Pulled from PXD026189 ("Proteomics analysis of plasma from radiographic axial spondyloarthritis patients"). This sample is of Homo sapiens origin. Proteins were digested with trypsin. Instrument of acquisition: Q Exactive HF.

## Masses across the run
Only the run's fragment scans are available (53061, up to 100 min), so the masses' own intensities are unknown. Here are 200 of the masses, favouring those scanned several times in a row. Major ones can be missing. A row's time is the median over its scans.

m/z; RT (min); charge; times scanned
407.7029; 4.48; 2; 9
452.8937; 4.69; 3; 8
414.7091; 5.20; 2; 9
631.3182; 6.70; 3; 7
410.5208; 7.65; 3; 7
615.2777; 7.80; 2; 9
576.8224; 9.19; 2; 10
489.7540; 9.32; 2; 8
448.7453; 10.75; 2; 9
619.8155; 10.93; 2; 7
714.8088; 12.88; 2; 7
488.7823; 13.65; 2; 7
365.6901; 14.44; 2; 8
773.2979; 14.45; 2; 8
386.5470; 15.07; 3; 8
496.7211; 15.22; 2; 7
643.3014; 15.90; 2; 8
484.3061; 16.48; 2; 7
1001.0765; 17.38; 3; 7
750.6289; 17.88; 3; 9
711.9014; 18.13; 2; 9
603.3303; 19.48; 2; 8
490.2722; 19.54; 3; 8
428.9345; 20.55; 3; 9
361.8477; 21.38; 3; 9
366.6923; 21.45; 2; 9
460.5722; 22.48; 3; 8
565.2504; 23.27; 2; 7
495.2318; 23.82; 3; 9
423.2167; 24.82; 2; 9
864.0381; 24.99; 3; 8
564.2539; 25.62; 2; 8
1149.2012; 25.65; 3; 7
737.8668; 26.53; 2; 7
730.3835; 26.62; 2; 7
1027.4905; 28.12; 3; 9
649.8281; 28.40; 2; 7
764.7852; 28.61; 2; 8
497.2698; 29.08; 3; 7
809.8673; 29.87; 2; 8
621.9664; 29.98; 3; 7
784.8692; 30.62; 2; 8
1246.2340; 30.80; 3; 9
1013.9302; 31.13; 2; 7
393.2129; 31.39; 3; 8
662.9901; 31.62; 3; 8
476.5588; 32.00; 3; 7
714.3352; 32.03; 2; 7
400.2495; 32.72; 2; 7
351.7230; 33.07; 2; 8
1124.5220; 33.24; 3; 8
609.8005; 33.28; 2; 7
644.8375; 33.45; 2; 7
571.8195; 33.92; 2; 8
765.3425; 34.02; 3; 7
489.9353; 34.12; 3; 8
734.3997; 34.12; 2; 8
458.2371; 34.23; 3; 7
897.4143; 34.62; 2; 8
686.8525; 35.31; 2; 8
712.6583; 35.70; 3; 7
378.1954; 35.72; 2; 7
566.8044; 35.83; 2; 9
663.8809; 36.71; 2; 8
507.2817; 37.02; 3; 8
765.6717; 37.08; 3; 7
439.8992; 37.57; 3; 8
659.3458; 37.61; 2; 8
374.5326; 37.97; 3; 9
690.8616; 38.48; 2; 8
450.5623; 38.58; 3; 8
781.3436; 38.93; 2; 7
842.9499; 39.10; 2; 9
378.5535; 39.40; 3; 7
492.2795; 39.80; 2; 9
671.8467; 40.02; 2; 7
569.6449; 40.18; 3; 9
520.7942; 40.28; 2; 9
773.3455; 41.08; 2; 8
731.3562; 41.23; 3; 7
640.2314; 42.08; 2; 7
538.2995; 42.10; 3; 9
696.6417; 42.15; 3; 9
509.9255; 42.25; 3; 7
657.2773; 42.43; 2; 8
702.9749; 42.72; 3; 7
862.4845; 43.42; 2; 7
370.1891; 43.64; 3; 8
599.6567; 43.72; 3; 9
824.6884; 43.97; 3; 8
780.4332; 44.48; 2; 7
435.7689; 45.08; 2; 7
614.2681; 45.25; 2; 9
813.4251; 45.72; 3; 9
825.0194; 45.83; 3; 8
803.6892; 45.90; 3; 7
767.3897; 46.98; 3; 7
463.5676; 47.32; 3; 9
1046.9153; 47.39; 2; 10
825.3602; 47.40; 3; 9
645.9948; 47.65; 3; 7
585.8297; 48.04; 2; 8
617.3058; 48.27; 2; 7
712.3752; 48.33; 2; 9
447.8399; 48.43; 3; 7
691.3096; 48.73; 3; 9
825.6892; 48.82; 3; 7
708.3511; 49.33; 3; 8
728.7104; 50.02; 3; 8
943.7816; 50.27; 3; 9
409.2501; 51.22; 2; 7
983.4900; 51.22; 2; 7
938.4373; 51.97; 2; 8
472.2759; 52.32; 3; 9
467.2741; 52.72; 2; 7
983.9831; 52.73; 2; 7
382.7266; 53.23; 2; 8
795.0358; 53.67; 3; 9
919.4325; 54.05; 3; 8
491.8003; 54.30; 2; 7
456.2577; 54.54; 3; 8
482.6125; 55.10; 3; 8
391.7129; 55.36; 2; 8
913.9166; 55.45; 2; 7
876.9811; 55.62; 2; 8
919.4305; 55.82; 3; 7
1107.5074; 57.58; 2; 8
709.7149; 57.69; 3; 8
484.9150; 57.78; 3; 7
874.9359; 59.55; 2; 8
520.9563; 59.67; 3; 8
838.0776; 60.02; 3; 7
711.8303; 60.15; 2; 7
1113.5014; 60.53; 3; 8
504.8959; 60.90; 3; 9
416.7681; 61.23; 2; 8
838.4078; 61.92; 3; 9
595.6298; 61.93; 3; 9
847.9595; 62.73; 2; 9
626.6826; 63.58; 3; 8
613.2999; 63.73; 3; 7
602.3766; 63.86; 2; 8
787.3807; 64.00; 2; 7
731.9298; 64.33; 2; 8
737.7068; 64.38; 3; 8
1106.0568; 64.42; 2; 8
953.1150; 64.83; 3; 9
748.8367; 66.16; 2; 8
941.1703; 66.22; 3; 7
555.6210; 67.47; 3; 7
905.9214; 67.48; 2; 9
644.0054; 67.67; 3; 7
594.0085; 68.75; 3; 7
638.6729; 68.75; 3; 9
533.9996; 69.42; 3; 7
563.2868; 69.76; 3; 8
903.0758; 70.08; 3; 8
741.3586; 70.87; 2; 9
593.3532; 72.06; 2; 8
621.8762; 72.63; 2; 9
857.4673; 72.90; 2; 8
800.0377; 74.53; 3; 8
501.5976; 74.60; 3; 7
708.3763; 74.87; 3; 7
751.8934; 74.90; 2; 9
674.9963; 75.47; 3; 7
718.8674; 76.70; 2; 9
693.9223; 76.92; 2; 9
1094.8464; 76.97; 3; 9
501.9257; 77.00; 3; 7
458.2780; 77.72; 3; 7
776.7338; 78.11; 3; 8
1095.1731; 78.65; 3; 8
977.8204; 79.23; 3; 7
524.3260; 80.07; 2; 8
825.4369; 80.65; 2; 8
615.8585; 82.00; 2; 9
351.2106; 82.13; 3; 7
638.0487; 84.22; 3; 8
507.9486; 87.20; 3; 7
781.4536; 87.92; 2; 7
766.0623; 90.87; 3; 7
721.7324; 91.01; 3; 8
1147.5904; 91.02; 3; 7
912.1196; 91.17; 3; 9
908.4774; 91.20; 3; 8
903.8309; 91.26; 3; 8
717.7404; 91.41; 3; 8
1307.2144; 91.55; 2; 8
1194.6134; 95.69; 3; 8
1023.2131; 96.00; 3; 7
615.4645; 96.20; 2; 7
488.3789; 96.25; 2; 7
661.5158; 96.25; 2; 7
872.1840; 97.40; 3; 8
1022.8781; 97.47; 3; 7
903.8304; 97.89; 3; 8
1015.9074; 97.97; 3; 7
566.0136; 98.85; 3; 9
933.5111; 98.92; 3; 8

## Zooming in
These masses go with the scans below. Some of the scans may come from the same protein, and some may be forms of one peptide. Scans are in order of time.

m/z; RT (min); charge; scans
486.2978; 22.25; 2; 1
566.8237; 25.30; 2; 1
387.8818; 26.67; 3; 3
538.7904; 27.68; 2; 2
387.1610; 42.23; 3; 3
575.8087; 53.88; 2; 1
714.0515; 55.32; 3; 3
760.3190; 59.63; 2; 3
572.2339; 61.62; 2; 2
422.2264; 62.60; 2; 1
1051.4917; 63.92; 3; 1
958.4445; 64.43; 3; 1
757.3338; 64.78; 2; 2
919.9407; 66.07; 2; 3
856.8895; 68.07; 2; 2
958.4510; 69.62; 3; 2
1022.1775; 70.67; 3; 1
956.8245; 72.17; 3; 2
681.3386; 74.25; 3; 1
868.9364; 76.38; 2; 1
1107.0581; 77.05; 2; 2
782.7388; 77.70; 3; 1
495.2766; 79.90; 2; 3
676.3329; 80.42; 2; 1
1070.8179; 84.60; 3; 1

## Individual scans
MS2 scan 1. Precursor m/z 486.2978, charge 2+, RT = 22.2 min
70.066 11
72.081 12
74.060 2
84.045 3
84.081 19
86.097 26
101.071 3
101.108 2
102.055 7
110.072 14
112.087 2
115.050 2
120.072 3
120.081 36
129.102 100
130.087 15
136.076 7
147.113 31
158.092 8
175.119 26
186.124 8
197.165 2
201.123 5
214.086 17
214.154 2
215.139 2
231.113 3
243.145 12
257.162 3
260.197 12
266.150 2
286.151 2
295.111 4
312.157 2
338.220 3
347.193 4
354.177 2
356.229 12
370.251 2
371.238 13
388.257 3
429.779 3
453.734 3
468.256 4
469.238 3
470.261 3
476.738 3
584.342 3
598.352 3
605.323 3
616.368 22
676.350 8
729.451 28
Possible sequences:
1. GGKIEVQLK (confident)
From: Vitamin K-dependent protein S (PROS1, P07225)
Matched peaks:
72.081  immonium V
84.045  immonium E-H2O
84.081  immonium K-NH3
86.097  immonium L/I
101.071  immonium Q
101.108  immonium K
102.055  immonium E
115.050  b2
129.102  y1-H2O
130.087  y1-NH3
147.113  y1
243.145  b3
260.197  y2
338.220  b4-H2O
356.229  b4
388.257  y3
470.261  int(IEVQ)
584.342  b6
598.352  y5-H2O
616.368  y5
729.451  y6

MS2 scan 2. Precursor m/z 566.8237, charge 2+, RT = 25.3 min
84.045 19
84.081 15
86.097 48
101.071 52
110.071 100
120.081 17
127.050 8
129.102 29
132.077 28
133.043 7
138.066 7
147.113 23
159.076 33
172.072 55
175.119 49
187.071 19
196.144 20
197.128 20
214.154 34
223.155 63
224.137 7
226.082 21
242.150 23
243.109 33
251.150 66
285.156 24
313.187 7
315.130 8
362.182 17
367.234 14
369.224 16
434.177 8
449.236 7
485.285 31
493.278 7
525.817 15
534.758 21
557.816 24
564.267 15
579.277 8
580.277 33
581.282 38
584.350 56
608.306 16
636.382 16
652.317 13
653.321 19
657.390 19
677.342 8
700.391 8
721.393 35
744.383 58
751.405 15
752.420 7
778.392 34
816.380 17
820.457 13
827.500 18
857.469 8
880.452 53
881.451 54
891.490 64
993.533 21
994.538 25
Possible sequences:
1. QLAVLDKAM(ox)K (confident)
From: Vitamin K-dependent protein S (PROS1, P07225)
Matched peaks:
84.045  immonium Q-NH3
84.081  immonium K-NH3
86.097  immonium L/I
101.071  a1
129.102  y1-H2O
147.113  y1
214.154  a2
224.137  b2-H2O
242.150  b2
313.187  b3
493.278  y4
557.816  precursor-H2O 2+
608.306  y5
657.390  y6-CH4SO
721.393  y6
820.457  y7
827.500  y8-CH4SO
891.490  y8
Likely also present: HLEDVFSKR (2+), giving y1 175.119, b2 251.150, y5 636.382, y6 751.405, y7 880.452, y8 993.533

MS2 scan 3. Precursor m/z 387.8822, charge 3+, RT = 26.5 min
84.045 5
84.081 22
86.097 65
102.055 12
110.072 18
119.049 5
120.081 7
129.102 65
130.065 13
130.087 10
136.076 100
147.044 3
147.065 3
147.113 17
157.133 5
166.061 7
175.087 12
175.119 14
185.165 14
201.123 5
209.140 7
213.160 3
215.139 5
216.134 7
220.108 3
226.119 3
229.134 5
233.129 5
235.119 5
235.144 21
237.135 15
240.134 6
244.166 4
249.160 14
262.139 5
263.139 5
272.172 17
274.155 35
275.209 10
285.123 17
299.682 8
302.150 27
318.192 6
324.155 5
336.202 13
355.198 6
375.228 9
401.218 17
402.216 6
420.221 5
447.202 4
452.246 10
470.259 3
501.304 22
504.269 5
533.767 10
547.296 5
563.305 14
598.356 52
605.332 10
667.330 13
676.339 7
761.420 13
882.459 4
Possible sequences:
1. VW(ox)VYPPEKK (leaning)
From: Hemopexin (HPX, P02790), if the peptide is right
Matched peaks:
84.045  immonium E-H2O
84.081  immonium K-NH3
102.055  immonium E
129.102  y1-H2O
130.087  y1-NH3
136.076  immonium Y
147.113  y1
274.155  a2
275.209  y2
299.682  y5 2+
302.150  b2
324.155  int(PPE)
355.198  int(PEK)
401.218  b3
501.304  y4
598.356  y5
761.420  y6

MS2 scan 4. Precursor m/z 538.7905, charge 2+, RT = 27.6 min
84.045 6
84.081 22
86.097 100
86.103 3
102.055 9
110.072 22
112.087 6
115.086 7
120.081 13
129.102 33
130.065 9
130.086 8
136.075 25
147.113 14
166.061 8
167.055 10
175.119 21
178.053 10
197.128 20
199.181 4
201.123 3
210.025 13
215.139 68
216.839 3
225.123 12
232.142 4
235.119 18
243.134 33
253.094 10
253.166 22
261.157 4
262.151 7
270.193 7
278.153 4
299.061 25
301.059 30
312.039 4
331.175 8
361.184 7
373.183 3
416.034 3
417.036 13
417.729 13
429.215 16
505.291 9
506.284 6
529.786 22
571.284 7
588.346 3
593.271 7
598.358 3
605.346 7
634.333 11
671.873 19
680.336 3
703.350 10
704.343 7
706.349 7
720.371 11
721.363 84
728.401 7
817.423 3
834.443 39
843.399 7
Possible sequences:
1. ELISERW(ox)K (fairly confident)
From: Hemopexin (HPX, P02790)
Matched peaks:
84.045  immonium E-H2O
84.081  immonium K-NH3
86.097  immonium L/I
102.055  a1
112.087  immonium R-NH3
129.102  y1-H2O
130.086  y1-NH3
147.113  y1
201.123  int(IS)
215.139  a2
225.123  b2-H2O
243.134  b2
331.175  y2-H2O
361.184  y5 2+
373.183  int(SER)
417.729  y6 2+
505.291  y3
529.786  precursor-H2O 2+
634.333  y4
703.350  y5-H2O
704.343  y5-NH3
721.363  y5
728.401  b6
817.423  y6-NH3
834.443  y6

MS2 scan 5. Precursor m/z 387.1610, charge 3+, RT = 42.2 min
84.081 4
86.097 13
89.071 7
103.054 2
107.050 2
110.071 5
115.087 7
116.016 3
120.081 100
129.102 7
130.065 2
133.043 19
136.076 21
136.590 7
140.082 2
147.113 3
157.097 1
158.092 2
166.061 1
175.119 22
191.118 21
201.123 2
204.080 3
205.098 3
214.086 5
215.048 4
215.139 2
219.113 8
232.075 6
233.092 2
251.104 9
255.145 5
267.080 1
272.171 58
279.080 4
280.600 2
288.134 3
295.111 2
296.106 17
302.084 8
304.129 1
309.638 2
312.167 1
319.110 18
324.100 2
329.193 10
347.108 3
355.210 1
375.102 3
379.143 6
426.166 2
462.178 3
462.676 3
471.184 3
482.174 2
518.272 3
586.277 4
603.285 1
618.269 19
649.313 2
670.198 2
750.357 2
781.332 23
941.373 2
Possible sequences: none found

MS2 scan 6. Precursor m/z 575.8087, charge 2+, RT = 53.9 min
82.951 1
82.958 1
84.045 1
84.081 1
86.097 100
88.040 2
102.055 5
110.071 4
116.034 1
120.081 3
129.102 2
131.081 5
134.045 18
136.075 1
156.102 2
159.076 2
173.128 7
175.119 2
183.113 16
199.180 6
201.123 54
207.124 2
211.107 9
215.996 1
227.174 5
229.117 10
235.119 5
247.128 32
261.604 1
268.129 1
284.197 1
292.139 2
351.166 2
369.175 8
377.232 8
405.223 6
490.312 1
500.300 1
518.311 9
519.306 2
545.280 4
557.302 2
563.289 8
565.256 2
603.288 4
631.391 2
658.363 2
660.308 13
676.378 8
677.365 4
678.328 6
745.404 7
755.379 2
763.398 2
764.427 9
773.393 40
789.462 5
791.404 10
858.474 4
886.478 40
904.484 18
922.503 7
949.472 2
Possible sequences:
1. EVGTPHGIILD (confident)
From: Hemopexin (HPX, P02790)
Matched peaks:
84.045  immonium E-H2O
86.097  immonium L/I
88.040  immonium D
102.055  a1
110.071  immonium H
116.034  y1-H2O
131.081  int(GT-CO)
134.045  y1
159.076  int(GT)
199.180  int(II-CO)
201.123  a2
207.124  int(PH-CO)
211.107  b2-H2O
227.174  int(II)
229.117  b2
235.119  int(PH)
247.128  y2
268.129  b3-H2O
284.197  int(GII)
292.139  int(PHG)
369.175  b4-H2O
405.223  int(PHGI)
518.311  int(PHGII)
603.288  b6-H2O
631.391  int(PHGIIL)
660.308  b7-H2O
678.328  b7
764.427  y7
773.393  b8-H2O
791.404  b8
886.478  b9-H2O
904.484  b9
922.503  y9

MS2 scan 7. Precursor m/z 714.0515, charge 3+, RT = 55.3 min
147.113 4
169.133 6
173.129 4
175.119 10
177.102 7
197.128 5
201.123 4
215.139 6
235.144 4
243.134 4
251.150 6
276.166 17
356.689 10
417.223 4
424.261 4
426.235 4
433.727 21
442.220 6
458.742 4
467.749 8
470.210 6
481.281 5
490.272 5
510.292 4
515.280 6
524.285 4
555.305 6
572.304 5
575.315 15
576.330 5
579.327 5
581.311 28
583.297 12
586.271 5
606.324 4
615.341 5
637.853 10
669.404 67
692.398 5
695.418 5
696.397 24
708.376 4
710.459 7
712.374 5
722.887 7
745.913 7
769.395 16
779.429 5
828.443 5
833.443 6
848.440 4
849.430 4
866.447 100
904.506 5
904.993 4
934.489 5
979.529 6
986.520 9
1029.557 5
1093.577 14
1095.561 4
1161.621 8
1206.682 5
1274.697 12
Possible sequences:
1. GFQHLLHTLNLPGHGLETR (confident)
From: Kallistatin (SERPINA4, P29622)
Matched peaks:
175.119  y1
177.102  a2
197.128  int(TL-H2O)
215.139  int(TL)
243.134  int(LE)
251.150  int(HL)
276.166  y2
356.689  y6 2+
417.223  b7 2+
433.727  y8 2+
442.220  a4
458.742  b8-H2O 2+
467.749  b8 2+
470.210  b4
490.272  y9 2+
515.280  b9-H2O 2+
524.285  b9 2+
555.305  a5
572.304  b10-H2O 2+
575.315  y5
581.311  b10 2+
583.297  b5
637.853  b11 2+
708.376  precursor-NH3 3+
712.374  y6
722.887  y13 2+
769.395  y7
779.429  y14 2+
833.443  b7
848.440  y8-H2O
849.430  y8-NH3
866.447  y8
904.506  y16 2+
934.489  b8
979.529  y9
1029.557  b9-H2O
1093.577  y10
1161.621  b10
1274.697  b11

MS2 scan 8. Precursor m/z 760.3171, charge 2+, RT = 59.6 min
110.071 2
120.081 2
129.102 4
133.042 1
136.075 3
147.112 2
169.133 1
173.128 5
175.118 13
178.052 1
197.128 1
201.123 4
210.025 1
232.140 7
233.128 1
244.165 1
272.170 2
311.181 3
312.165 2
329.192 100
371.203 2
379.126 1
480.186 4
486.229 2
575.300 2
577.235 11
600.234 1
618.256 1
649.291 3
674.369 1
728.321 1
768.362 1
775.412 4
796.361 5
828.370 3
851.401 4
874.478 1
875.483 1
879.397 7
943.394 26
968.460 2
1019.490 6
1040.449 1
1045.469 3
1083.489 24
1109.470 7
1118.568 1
Possible sequences:
1. DVRDYFM(ox)PC(triox)PGR (fairly confident)
From: Hemopexin (HPX, P02790)
Matched peaks:
120.081  immonium F
136.075  immonium Y
175.118  y1
232.140  y2
311.181  y3-H2O
312.165  y3-NH3
329.192  y3
371.203  b3
480.186  y4
486.229  b4
577.235  y5
649.291  b5
728.321  precursor-CH4SO 2+
768.362  a6
796.361  b6
879.397  b7-CH4SO
943.394  b7
1040.449  b8

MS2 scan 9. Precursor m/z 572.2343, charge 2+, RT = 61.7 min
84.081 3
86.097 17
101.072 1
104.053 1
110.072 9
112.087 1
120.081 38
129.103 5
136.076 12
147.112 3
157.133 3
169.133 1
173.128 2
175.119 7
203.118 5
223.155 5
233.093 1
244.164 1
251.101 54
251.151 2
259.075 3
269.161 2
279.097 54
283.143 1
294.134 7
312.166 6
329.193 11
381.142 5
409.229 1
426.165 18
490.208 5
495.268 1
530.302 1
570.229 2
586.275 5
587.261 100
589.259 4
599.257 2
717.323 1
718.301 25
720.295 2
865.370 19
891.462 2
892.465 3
Possible sequences: no confident match

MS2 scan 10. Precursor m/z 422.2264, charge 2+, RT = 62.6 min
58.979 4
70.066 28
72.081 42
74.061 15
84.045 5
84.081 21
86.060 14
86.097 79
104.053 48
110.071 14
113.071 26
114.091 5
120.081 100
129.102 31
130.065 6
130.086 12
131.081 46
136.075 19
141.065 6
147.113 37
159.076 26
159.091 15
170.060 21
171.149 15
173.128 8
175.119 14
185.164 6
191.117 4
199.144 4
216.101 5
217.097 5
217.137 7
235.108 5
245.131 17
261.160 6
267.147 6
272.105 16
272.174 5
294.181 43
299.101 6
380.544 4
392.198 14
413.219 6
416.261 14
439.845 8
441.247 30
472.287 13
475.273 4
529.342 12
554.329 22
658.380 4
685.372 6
Possible sequences:
1. GTMLFFK (confident)
From: Hemopexin (HPX, P02790)
Matched peaks:
74.061  immonium T
84.081  immonium K-NH3
86.097  immonium L/I
104.053  immonium M
120.081  immonium F
129.102  y1-H2O
130.086  y1-NH3
131.081  a2
141.065  b2-H2O
147.113  y1
159.076  b2
217.137  int(ML-CO)
245.131  int(ML)
261.160  int(LF)
272.105  b3-H2O
294.181  y2
392.198  int(MLF)
413.219  precursor-H2O 2+
441.247  y3
554.329  y4
685.372  y5

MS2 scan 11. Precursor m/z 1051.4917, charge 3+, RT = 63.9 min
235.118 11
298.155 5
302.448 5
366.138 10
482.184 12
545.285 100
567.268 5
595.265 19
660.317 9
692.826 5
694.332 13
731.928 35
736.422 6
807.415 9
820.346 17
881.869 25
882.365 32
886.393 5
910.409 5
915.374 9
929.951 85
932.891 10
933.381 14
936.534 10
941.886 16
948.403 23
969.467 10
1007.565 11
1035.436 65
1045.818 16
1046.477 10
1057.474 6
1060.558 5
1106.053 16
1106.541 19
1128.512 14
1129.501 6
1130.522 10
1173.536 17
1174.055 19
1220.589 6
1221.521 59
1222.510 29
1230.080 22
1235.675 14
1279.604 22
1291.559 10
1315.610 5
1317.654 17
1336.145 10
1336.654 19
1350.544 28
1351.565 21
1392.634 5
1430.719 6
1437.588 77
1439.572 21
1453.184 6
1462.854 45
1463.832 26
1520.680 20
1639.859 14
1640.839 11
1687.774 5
Possible sequences:
1. C(cam)SPHLVLSALTSDNHGATYAFSGTHYW(kyn)R (doubtful)
From: Hemopexin (HPX, P02790), if the peptide is right
Matched peaks:
482.184  b4
567.268  a5
595.265  b5
694.332  b6
807.415  b7
886.393  y15 2+
910.409  y7
1045.818  precursor-NH3 3+
1057.474  y8
1060.558  b10-H2O
1128.512  y9
1173.536  y21 2+
1230.080  y22 2+
1279.604  y23 2+
1336.145  y24 2+
1336.654  y24 2+ iso1
1392.634  y11
1453.184  y26 2+
1520.680  y13

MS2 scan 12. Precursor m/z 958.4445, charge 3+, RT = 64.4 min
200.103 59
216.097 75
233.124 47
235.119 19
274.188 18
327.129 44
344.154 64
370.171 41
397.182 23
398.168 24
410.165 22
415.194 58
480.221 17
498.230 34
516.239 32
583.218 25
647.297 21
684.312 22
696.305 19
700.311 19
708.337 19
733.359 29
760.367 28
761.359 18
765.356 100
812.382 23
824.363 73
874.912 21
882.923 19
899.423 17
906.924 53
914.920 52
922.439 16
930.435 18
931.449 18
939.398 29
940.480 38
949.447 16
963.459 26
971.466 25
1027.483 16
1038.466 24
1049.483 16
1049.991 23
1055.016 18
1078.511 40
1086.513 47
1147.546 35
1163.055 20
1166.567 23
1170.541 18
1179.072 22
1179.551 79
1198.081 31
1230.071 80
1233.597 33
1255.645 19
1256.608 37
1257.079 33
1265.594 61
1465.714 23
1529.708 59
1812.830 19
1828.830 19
Possible sequences:
1. SGAQATWTELPW(ox)PHEKVDGALC(cam)M(ox)EK (leaning)
From: Hemopexin (HPX, P02790), if the peptide is right
Matched peaks:
200.103  int(AQ)
216.097  b3
235.119  int(PH)
327.129  b4-NH3
344.154  b4
397.182  b5-H2O
398.168  b5-NH3
415.194  b5
498.230  b6-H2O
516.239  b6
583.218  y4
684.312  b7-H2O
696.305  y5
733.359  y13-CH4SO 2+
760.367  y7-CH4SO
765.356  y13 2+
824.363  y7
882.923  y15-CH4SO 2+
914.920  y15 2+
939.398  y8
971.466  y16 2+
1027.483  b10-H2O
1038.466  y9
1086.513  y18 2+
1147.546  y19-CH4SO 2+
1166.567  y10
1170.541  y19-H2O 2+
1179.551  y19 2+
1230.071  y20 2+
1233.597  y21-CH4SO 2+
1257.079  y21-NH3 2+
1265.594  y21 2+
1465.714  y13-CH4SO
1529.708  y13
1828.830  y15

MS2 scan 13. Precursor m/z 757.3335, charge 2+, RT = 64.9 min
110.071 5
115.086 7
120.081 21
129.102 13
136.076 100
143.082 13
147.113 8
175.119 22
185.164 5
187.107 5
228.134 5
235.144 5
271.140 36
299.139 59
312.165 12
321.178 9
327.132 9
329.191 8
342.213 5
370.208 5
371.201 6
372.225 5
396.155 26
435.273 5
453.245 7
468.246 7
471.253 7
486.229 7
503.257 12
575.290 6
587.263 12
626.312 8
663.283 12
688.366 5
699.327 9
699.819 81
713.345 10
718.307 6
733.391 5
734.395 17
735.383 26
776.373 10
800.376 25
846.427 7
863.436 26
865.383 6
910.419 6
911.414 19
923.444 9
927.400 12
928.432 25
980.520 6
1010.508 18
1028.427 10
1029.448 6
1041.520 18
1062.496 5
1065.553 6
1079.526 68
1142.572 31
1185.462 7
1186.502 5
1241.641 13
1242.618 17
Possible sequences: unknown

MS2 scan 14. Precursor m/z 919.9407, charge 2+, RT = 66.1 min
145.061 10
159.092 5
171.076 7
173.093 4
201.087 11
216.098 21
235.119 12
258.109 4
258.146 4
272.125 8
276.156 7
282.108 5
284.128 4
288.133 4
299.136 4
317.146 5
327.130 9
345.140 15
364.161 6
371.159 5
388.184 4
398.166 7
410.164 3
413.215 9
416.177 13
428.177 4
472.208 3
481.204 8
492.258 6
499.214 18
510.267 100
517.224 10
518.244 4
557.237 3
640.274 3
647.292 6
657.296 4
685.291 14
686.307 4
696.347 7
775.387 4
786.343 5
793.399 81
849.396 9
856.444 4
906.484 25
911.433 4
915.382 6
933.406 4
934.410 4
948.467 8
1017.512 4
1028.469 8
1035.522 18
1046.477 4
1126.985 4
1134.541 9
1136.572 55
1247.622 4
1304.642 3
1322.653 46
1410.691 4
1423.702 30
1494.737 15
Possible sequences:
1. SGAQ(deam)ATWTELPWPHEK (confident)
From: Hemopexin (HPX, P02790)
Matched peaks:
145.061  b2
159.092  immonium W
173.093  int(AT)
201.087  int(AQ(deam))
216.098  b3
235.119  int(PH)
258.109  int(GAQ(deam))
258.146  y2-H2O
272.125  int(AQ(deam)A)
276.156  y2
288.133  int(TW)
317.146  a4
327.130  b4-H2O
345.140  b4
364.161  int(PHE)
388.184  a5
398.166  b5-H2O
413.215  y3
416.177  b5
492.258  y4-H2O
499.214  b6-H2O
510.267  y4
517.224  b6
647.292  int(PWPHE)
685.291  b7-H2O
696.347  y5
775.387  y6-H2O
786.343  b8-H2O
793.399  y6
906.484  y7
911.433  precursor-NH3 2+
915.382  b9-H2O
1017.512  y8-H2O
1028.469  b10-H2O
1035.522  y8
1046.477  b10
1136.572  y9
1304.642  y10-H2O
1322.653  y10
1423.702  y11
1494.737  y12

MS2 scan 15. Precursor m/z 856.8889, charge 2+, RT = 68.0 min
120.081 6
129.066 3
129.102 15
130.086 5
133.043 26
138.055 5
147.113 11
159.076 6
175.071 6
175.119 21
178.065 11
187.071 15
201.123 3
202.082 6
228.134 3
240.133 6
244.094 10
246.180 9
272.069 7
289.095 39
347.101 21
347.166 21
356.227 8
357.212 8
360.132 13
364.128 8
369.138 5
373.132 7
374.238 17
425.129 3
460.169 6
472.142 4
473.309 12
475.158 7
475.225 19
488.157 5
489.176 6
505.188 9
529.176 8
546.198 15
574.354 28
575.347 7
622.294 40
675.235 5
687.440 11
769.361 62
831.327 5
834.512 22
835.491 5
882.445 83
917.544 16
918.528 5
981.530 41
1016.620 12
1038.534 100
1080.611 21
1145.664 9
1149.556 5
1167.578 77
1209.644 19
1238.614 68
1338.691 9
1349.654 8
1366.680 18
Possible sequences:
1. GEC(cam)QAEGVLFFQGDR (confident)
From: Hemopexin (HPX, P02790)
Matched peaks:
120.081  immonium F
133.043  immonium C(cam)
159.076  a2
175.119  y1
187.071  b2
289.095  int(C(cam)Q)
347.101  b3
347.166  y3
360.132  int(C(cam)QA)
475.158  b4
475.225  y4
489.176  int(EC(cam)QA)
529.176  b5-NH3
546.198  b5
622.294  y5
675.235  b6
769.361  y6
831.327  b8
882.445  y7
1038.534  y9
1149.556  y10-H2O
1167.578  y10
1238.614  y11
1349.654  y12-NH3
1366.680  y12

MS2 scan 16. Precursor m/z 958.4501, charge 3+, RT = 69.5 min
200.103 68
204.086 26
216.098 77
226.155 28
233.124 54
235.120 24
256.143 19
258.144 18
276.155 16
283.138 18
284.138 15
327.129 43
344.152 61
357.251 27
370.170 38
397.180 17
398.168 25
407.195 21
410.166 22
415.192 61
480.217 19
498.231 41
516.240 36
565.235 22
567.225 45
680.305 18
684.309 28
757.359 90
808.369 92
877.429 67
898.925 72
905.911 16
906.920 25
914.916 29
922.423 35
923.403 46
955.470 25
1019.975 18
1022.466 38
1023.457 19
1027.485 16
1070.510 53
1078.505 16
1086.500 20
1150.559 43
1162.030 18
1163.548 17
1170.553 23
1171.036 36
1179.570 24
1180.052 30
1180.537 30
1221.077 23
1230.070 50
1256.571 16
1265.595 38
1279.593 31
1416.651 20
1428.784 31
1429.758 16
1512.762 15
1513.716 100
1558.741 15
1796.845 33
Possible sequences:
1. SGAQATWTELP(ox)W(ox)PHEKVDGALC(cam)MEK (doubtful)
2. SGAQATW(ox)TELPW(ox)PHEKVDGALC(cam)MEK (doubtful)
Too few site-determining ions to place the modification firmly.
From: Hemopexin (HPX, P02790), if the peptide is right
Matched peaks for the first candidate:
200.103  int(AQ)
216.098  b3
235.120  int(PH)
258.144  y2-H2O
276.155  y2
327.129  b4-NH3
344.152  b4
397.180  b5-H2O
398.168  b5-NH3
407.195  y3
415.192  b5
498.231  b6-H2O
516.240  b6
567.225  y4
680.305  y5
684.309  b7-H2O
757.359  y13 2+
808.369  y7
905.911  y15-H2O 2+
914.916  y15 2+
923.403  y8
1022.466  y9
1027.485  b10-H2O
1086.500  y18 2+
1150.559  y10
1170.553  y19-H2O 2+
1171.036  y19-NH3 2+
1179.570  y19 2+
1221.077  y20-H2O 2+
1230.070  y20 2+
1256.571  y21-H2O 2+
1265.595  y21 2+
1279.593  y11
1416.651  y12
1513.716  y13

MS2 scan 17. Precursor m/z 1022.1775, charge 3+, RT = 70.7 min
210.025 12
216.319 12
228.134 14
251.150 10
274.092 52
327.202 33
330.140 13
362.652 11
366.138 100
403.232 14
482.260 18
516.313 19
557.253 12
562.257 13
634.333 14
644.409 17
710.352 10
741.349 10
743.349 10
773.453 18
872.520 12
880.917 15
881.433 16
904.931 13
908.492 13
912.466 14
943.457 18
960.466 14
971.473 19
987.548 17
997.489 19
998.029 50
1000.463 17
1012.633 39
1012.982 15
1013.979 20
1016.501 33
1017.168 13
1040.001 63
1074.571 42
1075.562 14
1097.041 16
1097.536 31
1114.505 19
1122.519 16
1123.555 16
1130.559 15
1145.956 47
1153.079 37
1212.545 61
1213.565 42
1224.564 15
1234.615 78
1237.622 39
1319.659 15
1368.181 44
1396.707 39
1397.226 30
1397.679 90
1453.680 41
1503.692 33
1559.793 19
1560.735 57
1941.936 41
Possible sequences:
1. SANGPGLYLIHGPNLYC(cam)YSDVEKLNAAK (confident)
From: Hemopexin (HPX, P02790)
Matched peaks:
228.134  int(NL)
251.150  int(IH)
330.140  b4
403.232  y4
516.313  y5
644.409  y6
773.453  y7
872.520  y8
971.473  y17 2+
987.548  y9
1016.501  precursor-NH3 3+
1040.001  y18 2+
1074.571  y10
1153.079  y20 2+
1234.615  y21 2+
1319.659  y23 2+
1368.181  y24 2+
1396.707  y25 2+
1397.679  y12
1560.735  y13
1941.936  y17

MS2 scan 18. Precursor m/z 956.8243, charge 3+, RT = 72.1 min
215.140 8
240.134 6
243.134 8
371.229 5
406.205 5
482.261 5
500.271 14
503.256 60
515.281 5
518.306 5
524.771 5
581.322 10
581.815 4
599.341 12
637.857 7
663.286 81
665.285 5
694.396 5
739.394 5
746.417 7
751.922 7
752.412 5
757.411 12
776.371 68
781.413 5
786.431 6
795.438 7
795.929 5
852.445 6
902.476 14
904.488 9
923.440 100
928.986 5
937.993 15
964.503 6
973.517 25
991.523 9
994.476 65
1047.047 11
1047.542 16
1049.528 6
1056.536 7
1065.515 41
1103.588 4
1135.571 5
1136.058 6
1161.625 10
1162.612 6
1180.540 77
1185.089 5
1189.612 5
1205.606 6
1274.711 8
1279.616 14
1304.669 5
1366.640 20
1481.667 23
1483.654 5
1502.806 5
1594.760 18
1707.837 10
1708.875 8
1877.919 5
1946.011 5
Possible sequences:
1. LEKEVGTPHGIILDSVDAAFIC(cam)PGSSR (confident)
From: Hemopexin (HPX, P02790)
Matched peaks:
215.140  a2
243.134  b2
371.229  b3
406.205  y4
482.261  b4-H2O
500.271  b4
503.256  y5
518.306  int(PHGII)
524.771  b10 2+
581.322  b11 2+
599.341  b5
637.857  b12 2+
663.286  y6
694.396  b13 2+
739.394  b7-H2O
751.922  b14 2+
757.411  b7
776.371  y7
786.431  b15-H2O 2+
795.438  b15 2+
902.476  b17 2+
923.440  y8
928.986  b18-H2O 2+
937.993  b18 2+
964.503  b19-H2O 2+
973.517  b19 2+
991.523  b9
994.476  y9
1047.047  b20 2+
1047.542  b20 2+ iso1
1056.536  y20 2+
1065.515  y10
1103.588  b21 2+
1135.571  y22 2+
1161.625  b11
1180.540  y11
1185.089  y23 2+
1274.711  b12
1279.616  y12
1304.669  y25-H2O 2+
1366.640  y13
1481.667  y14
1502.806  b14
1594.760  y15
1707.837  y16
1877.919  y18
1946.011  b19

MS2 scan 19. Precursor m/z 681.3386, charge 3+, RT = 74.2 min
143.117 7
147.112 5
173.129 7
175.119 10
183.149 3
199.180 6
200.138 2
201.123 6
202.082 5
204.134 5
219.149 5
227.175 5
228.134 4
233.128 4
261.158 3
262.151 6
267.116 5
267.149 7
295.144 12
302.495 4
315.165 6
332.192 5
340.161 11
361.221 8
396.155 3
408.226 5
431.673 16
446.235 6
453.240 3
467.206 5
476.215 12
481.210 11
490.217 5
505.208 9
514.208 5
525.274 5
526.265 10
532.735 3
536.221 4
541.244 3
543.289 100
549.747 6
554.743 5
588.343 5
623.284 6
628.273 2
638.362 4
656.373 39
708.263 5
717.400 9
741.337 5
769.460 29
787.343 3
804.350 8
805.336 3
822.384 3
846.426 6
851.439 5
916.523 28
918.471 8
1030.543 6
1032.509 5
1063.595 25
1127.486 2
Possible sequences:
1. M(ox)D(-h2o)YKGDATVFFILPNQGK (doubtful)
2. M(ox)DYKGD(-h2o)ATVFFILPNQGK (doubtful)
Too few site-determining ions to place the modification firmly.
From: Kallistatin (SERPINA4, P29622), if the peptide is right
Matched peaks for the first candidate:
147.112  y1
173.129  int(TV-CO)
199.180  int(IL-CO)
201.123  int(TV)
204.134  y2
227.175  int(IL)
261.158  int(FI)
267.149  int(FF-CO)
295.144  int(FF)
315.165  y3-NH3
332.192  y3
340.161  int(PNQ)
408.226  int(FFI)
431.673  b8-H2O 2+
446.235  y4
481.210  b9-H2O 2+
490.217  b9 2+
526.265  y5-NH3
536.221  b4
543.289  y5
554.743  b10-H2O 2+
628.273  b11-H2O 2+
656.373  y6
708.263  b6
769.460  y7
916.523  y8
1063.595  y9

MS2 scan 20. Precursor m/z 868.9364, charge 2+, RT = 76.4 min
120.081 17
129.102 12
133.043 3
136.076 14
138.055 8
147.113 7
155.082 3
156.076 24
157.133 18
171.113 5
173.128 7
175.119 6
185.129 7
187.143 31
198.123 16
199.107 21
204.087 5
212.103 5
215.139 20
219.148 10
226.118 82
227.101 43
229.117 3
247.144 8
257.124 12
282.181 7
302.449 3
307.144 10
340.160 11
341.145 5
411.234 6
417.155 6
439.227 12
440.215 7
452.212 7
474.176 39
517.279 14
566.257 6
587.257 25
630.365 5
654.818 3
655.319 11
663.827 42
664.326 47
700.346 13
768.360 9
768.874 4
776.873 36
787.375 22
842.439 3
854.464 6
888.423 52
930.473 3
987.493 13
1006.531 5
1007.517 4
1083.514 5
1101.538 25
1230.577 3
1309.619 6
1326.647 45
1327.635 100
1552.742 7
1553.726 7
Possible sequences:
1. ALPQPQ(deam)NVTSLLGC(cam)TH (fairly confident)
2. ALPQ(deam)PQNVTSLLGC(cam)TH (doubtful)
Too few site-determining ions to place the modification firmly.
From: Hemopexin (HPX, P02790)
Matched peaks for the first candidate:
133.043  immonium C(cam)
156.076  y1
157.133  a2
171.113  int(LG)
185.129  b2
198.123  int(PQ-CO)
199.107  int(PQ(deam)-CO)
226.118  int(PQ)
227.101  int(PQ(deam))
257.124  y2
282.181  b3
341.145  int(PQ(deam)N)
417.155  y3
440.215  int(PQ(deam)NV)
452.212  int(PQPQ(deam))
474.176  y4
566.257  int(PQPQ(deam)N)
587.257  y5
655.319  y12-H2O 2+
700.346  y6
768.360  y14-NH3 2+
776.873  y14 2+
787.375  y7
888.423  y8
987.493  y9
1083.514  y10-H2O
1101.538  y10
1230.577  y11
1309.619  y12-H2O
1327.635  y12
1552.742  y14

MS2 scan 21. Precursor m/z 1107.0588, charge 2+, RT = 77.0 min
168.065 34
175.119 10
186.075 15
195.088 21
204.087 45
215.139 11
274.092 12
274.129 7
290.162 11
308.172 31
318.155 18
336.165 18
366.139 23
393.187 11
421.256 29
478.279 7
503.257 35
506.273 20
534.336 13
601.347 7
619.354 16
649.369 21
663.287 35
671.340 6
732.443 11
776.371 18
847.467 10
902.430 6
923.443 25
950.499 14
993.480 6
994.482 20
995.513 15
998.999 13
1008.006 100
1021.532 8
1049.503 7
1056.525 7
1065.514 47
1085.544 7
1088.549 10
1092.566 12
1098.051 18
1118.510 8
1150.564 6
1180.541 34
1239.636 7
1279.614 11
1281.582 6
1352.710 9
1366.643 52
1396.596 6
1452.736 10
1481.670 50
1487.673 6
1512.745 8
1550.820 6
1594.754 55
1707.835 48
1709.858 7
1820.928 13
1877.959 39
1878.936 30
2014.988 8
Relative to scan 18, the neutral mass is about 655.35 Da lighter. Shared peaks include scan 18's y11, y12, y13, y14, y15, y16, y18 and y20 2+. Moved by the same mass: that scan's b11 to 506.273 (b5 here), b12 to 619.354 (b6 here), b14 to 847.467 (b8 here).
Possible sequences:
1. TPHGIILDSVDAAFIC(cam)PGSSR (confident)
From: Hemopexin (HPX, P02790)
Matched peaks:
175.119  y1
195.088  int(HG)
308.172  a3
318.155  b3-H2O
336.165  b3
393.187  b4
421.256  int(HGII)
478.279  a5
503.257  y5
506.273  b5
601.347  b6-H2O
619.354  b6
663.287  y6
732.443  b7
776.371  y7
847.467  b8
923.443  y8
994.482  y9
998.999  y19-H2O 2+
1008.006  y19 2+
1056.525  y20 2+
1065.514  y10
1098.051  precursor-H2O 2+
1180.541  y11
1279.614  y12
1366.643  y13
1481.670  y14
1550.820  b15
1594.754  y15
1707.835  y16
1820.928  y17
1877.959  y18
2014.988  y19

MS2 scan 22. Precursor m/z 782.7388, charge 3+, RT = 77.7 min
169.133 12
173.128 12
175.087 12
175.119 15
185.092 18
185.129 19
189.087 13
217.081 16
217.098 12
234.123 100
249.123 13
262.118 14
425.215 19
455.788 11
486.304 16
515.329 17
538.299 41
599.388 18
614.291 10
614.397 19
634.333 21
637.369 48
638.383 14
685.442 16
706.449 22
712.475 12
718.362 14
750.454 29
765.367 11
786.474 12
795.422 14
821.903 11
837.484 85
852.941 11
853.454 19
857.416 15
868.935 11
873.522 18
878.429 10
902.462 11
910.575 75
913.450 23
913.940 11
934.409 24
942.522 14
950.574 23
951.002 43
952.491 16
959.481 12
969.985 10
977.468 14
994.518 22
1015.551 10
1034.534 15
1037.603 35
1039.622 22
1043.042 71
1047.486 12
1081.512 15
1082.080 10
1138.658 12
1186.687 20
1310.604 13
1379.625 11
Possible sequences:
1. NFPSPVDAAFRQ(deam)GHN(deam)SVFLIK (fairly confident)
From: Hemopexin (HPX, P02790)
Matched peaks:
234.123  a2
262.118  b2
706.449  y6
795.422  y14 2+
852.941  y15 2+
902.462  y16 2+
913.940  b17 2+
951.002  y17 2+
994.518  y18 2+
1015.551  y9
1034.534  y19-NH3 2+
1043.042  y19 2+

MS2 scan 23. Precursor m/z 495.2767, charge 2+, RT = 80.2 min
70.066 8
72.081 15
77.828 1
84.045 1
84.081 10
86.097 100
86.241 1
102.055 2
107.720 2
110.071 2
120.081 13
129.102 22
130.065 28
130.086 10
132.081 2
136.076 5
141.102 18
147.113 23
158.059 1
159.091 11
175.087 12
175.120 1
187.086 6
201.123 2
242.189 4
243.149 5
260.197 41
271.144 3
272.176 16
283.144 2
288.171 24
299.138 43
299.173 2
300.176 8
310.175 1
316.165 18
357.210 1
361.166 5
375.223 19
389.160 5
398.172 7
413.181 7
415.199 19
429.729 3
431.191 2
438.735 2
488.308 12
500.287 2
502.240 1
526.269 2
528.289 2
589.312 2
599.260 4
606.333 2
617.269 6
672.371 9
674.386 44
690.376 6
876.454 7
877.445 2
Possible sequences:
1. LW(ox)WLDLK (leaning)
From: Hemopexin (HPX, P02790), if the peptide is right
Matched peaks:
84.081  immonium K-NH3
86.097  immonium L/I
129.102  y1-H2O
130.086  y1-NH3
147.113  y1
159.091  immonium W
260.197  y2
288.171  a2
316.165  b2
357.210  y3-H2O
361.166  int(W(ox)W-CO)
375.223  y3
389.160  int(W(ox)W)
415.199  int(WLD)
429.729  y6-H2O 2+
438.735  y6 2+
488.308  y4
502.240  b3
617.269  int(W(ox)WLD)
674.386  y5
876.454  y6

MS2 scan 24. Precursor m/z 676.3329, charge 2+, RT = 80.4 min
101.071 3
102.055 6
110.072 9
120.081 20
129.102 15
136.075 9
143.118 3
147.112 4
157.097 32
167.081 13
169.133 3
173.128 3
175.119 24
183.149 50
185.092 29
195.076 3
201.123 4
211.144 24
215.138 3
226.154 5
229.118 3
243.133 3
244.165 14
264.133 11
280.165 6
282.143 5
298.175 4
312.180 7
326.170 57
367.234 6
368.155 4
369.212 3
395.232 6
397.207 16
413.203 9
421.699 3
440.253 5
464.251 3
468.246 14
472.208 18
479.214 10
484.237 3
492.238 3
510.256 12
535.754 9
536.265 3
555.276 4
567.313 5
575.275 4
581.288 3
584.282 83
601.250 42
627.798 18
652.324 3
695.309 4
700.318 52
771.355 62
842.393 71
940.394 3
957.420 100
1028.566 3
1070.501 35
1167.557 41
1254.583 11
Possible sequences:
1. PSPLDAAVEC(cam)HR (fairly confident)
From: Hemopexin (HPX, P02790)
Matched peaks:
102.055  immonium E
110.072  immonium H
157.097  a2
167.081  b2-H2O
175.119  y1
183.149  int(PL-CO)
185.092  b2
201.123  int(LD-CO)
211.144  int(PL)
229.118  int(LD)
264.133  b3-H2O
280.165  int(SPL-H2O)
282.143  b3
298.175  int(SPL)
312.180  y2
326.170  int(PLD)
367.234  a4
395.232  b4
397.207  int(PLDA)
413.203  int(SPLD)
421.699  y7 2+
468.246  int(PLDAA)
472.208  y3
479.214  y8 2+
510.256  b5
535.754  y9 2+
567.313  int(PLDAAV)
575.275  y10-H2O 2+
581.288  b6
584.282  y10 2+
601.250  y4
627.798  y11 2+
652.324  b7
700.318  y5
771.355  y6
842.393  y7
940.394  y8-NH3
957.420  y8
1070.501  y9
1167.557  y10
1254.583  y11

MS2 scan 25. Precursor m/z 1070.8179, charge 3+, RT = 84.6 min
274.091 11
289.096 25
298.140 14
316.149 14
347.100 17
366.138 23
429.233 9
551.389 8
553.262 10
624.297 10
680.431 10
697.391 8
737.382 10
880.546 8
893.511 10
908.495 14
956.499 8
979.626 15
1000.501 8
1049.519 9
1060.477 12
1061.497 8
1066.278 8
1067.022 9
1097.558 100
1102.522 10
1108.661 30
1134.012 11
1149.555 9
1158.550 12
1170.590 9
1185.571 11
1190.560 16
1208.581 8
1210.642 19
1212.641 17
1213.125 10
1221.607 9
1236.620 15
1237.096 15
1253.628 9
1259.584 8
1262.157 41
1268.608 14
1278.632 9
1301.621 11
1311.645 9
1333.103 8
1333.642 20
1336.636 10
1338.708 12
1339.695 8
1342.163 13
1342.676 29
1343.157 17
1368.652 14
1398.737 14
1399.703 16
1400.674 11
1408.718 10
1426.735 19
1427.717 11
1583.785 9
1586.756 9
Possible sequences:
1. GEC(cam)QAEGVLFFQGDREW(ox)FWDLATGTM(ox)K (doubtful)
From: Hemopexin (HPX, P02790), if the peptide is right
Matched peaks:
347.100  b3
553.262  y5
624.297  y6
737.382  y7
1060.477  y17 2+
1134.012  y18 2+
1158.550  y19-CH4SO 2+
1185.571  y10
1190.560  y19 2+
1259.584  y21-H2O 2+
1268.608  y21 2+
1333.103  y22 2+
1336.636  y23-CH4SO 2+
1368.652  y23 2+

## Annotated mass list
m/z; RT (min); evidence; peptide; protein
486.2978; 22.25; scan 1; GGKIEVQLK; PROS1
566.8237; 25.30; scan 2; QLAVLDKAM(ox)K; PROS1
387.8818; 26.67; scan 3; VW(ox)VYPPEKK (uncertain); HPX, if the peptide is right
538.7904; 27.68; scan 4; ELISERW(ox)K; HPX
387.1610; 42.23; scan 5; no label; -
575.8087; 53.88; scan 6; EVGTPHGIILD; HPX
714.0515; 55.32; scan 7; GFQHLLHTLNLPGHGLETR; SERPINA4
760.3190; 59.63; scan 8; DVRDYFM(ox)PC(triox)PGR; HPX
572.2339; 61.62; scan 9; no label; -
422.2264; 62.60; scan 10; GTMLFFK; HPX
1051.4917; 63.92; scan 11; C(cam)SPHLVLSALTSDNHGATYAFSGTHYW(kyn)R (only a guess); HPX, if the peptide is right
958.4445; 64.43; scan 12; SGAQATWTELPW(ox)PHEKVDGALC(cam)M(ox)EK (uncertain); HPX, if the peptide is right
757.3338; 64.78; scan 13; no label; -
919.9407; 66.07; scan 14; SGAQ(deam)ATWTELPWPHEK; HPX
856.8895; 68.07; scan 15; GEC(cam)QAEGVLFFQGDR; HPX
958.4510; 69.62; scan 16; SGAQATWTELP(ox)W(ox)PHEKVDGALC(cam)MEK (only a guess); HPX, if the peptide is right
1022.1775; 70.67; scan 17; SANGPGLYLIHGPNLYC(cam)YSDVEKLNAAK; HPX
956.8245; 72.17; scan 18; LEKEVGTPHGIILDSVDAAFIC(cam)PGSSR; HPX
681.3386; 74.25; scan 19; M(ox)D(-h2o)YKGDATVFFILPNQGK (only a guess); SERPINA4, if the peptide is right
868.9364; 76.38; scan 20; ALPQPQ(deam)NVTSLLGC(cam)TH (site uncertain); HPX
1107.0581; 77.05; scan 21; TPHGIILDSVDAAFIC(cam)PGSSR; HPX
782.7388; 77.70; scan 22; NFPSPVDAAFRQ(deam)GHN(deam)SVFLIK; HPX
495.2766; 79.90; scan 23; LW(ox)WLDLK (uncertain); HPX, if the peptide is right
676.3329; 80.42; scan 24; PSPLDAAVEC(cam)HR; HPX
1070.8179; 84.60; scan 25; GEC(cam)QAEGVLFFQGDREW(ox)FWDLATGTM(ox)K (only a guess); HPX, if the peptide is right

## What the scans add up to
- Scans 1 and 2: 2 peptides of Vitamin K-dependent protein S (PROS1, P07225). These scans cover residues 356-364 and 603-612 of its 676 residues.
- Scans 4, 6, 8, 10, 14, 15, 17, 18, 20, 21, 22 and 24: 12 peptides of Hemopexin (HPX, P02790). These scans cover residues 65-71, 84-112, 140-166, 223-234, 345-371, 387-402 and 419-462 of its 462 residues. Scans 3, 11, 12, 16, 23 and 25 may belong here too.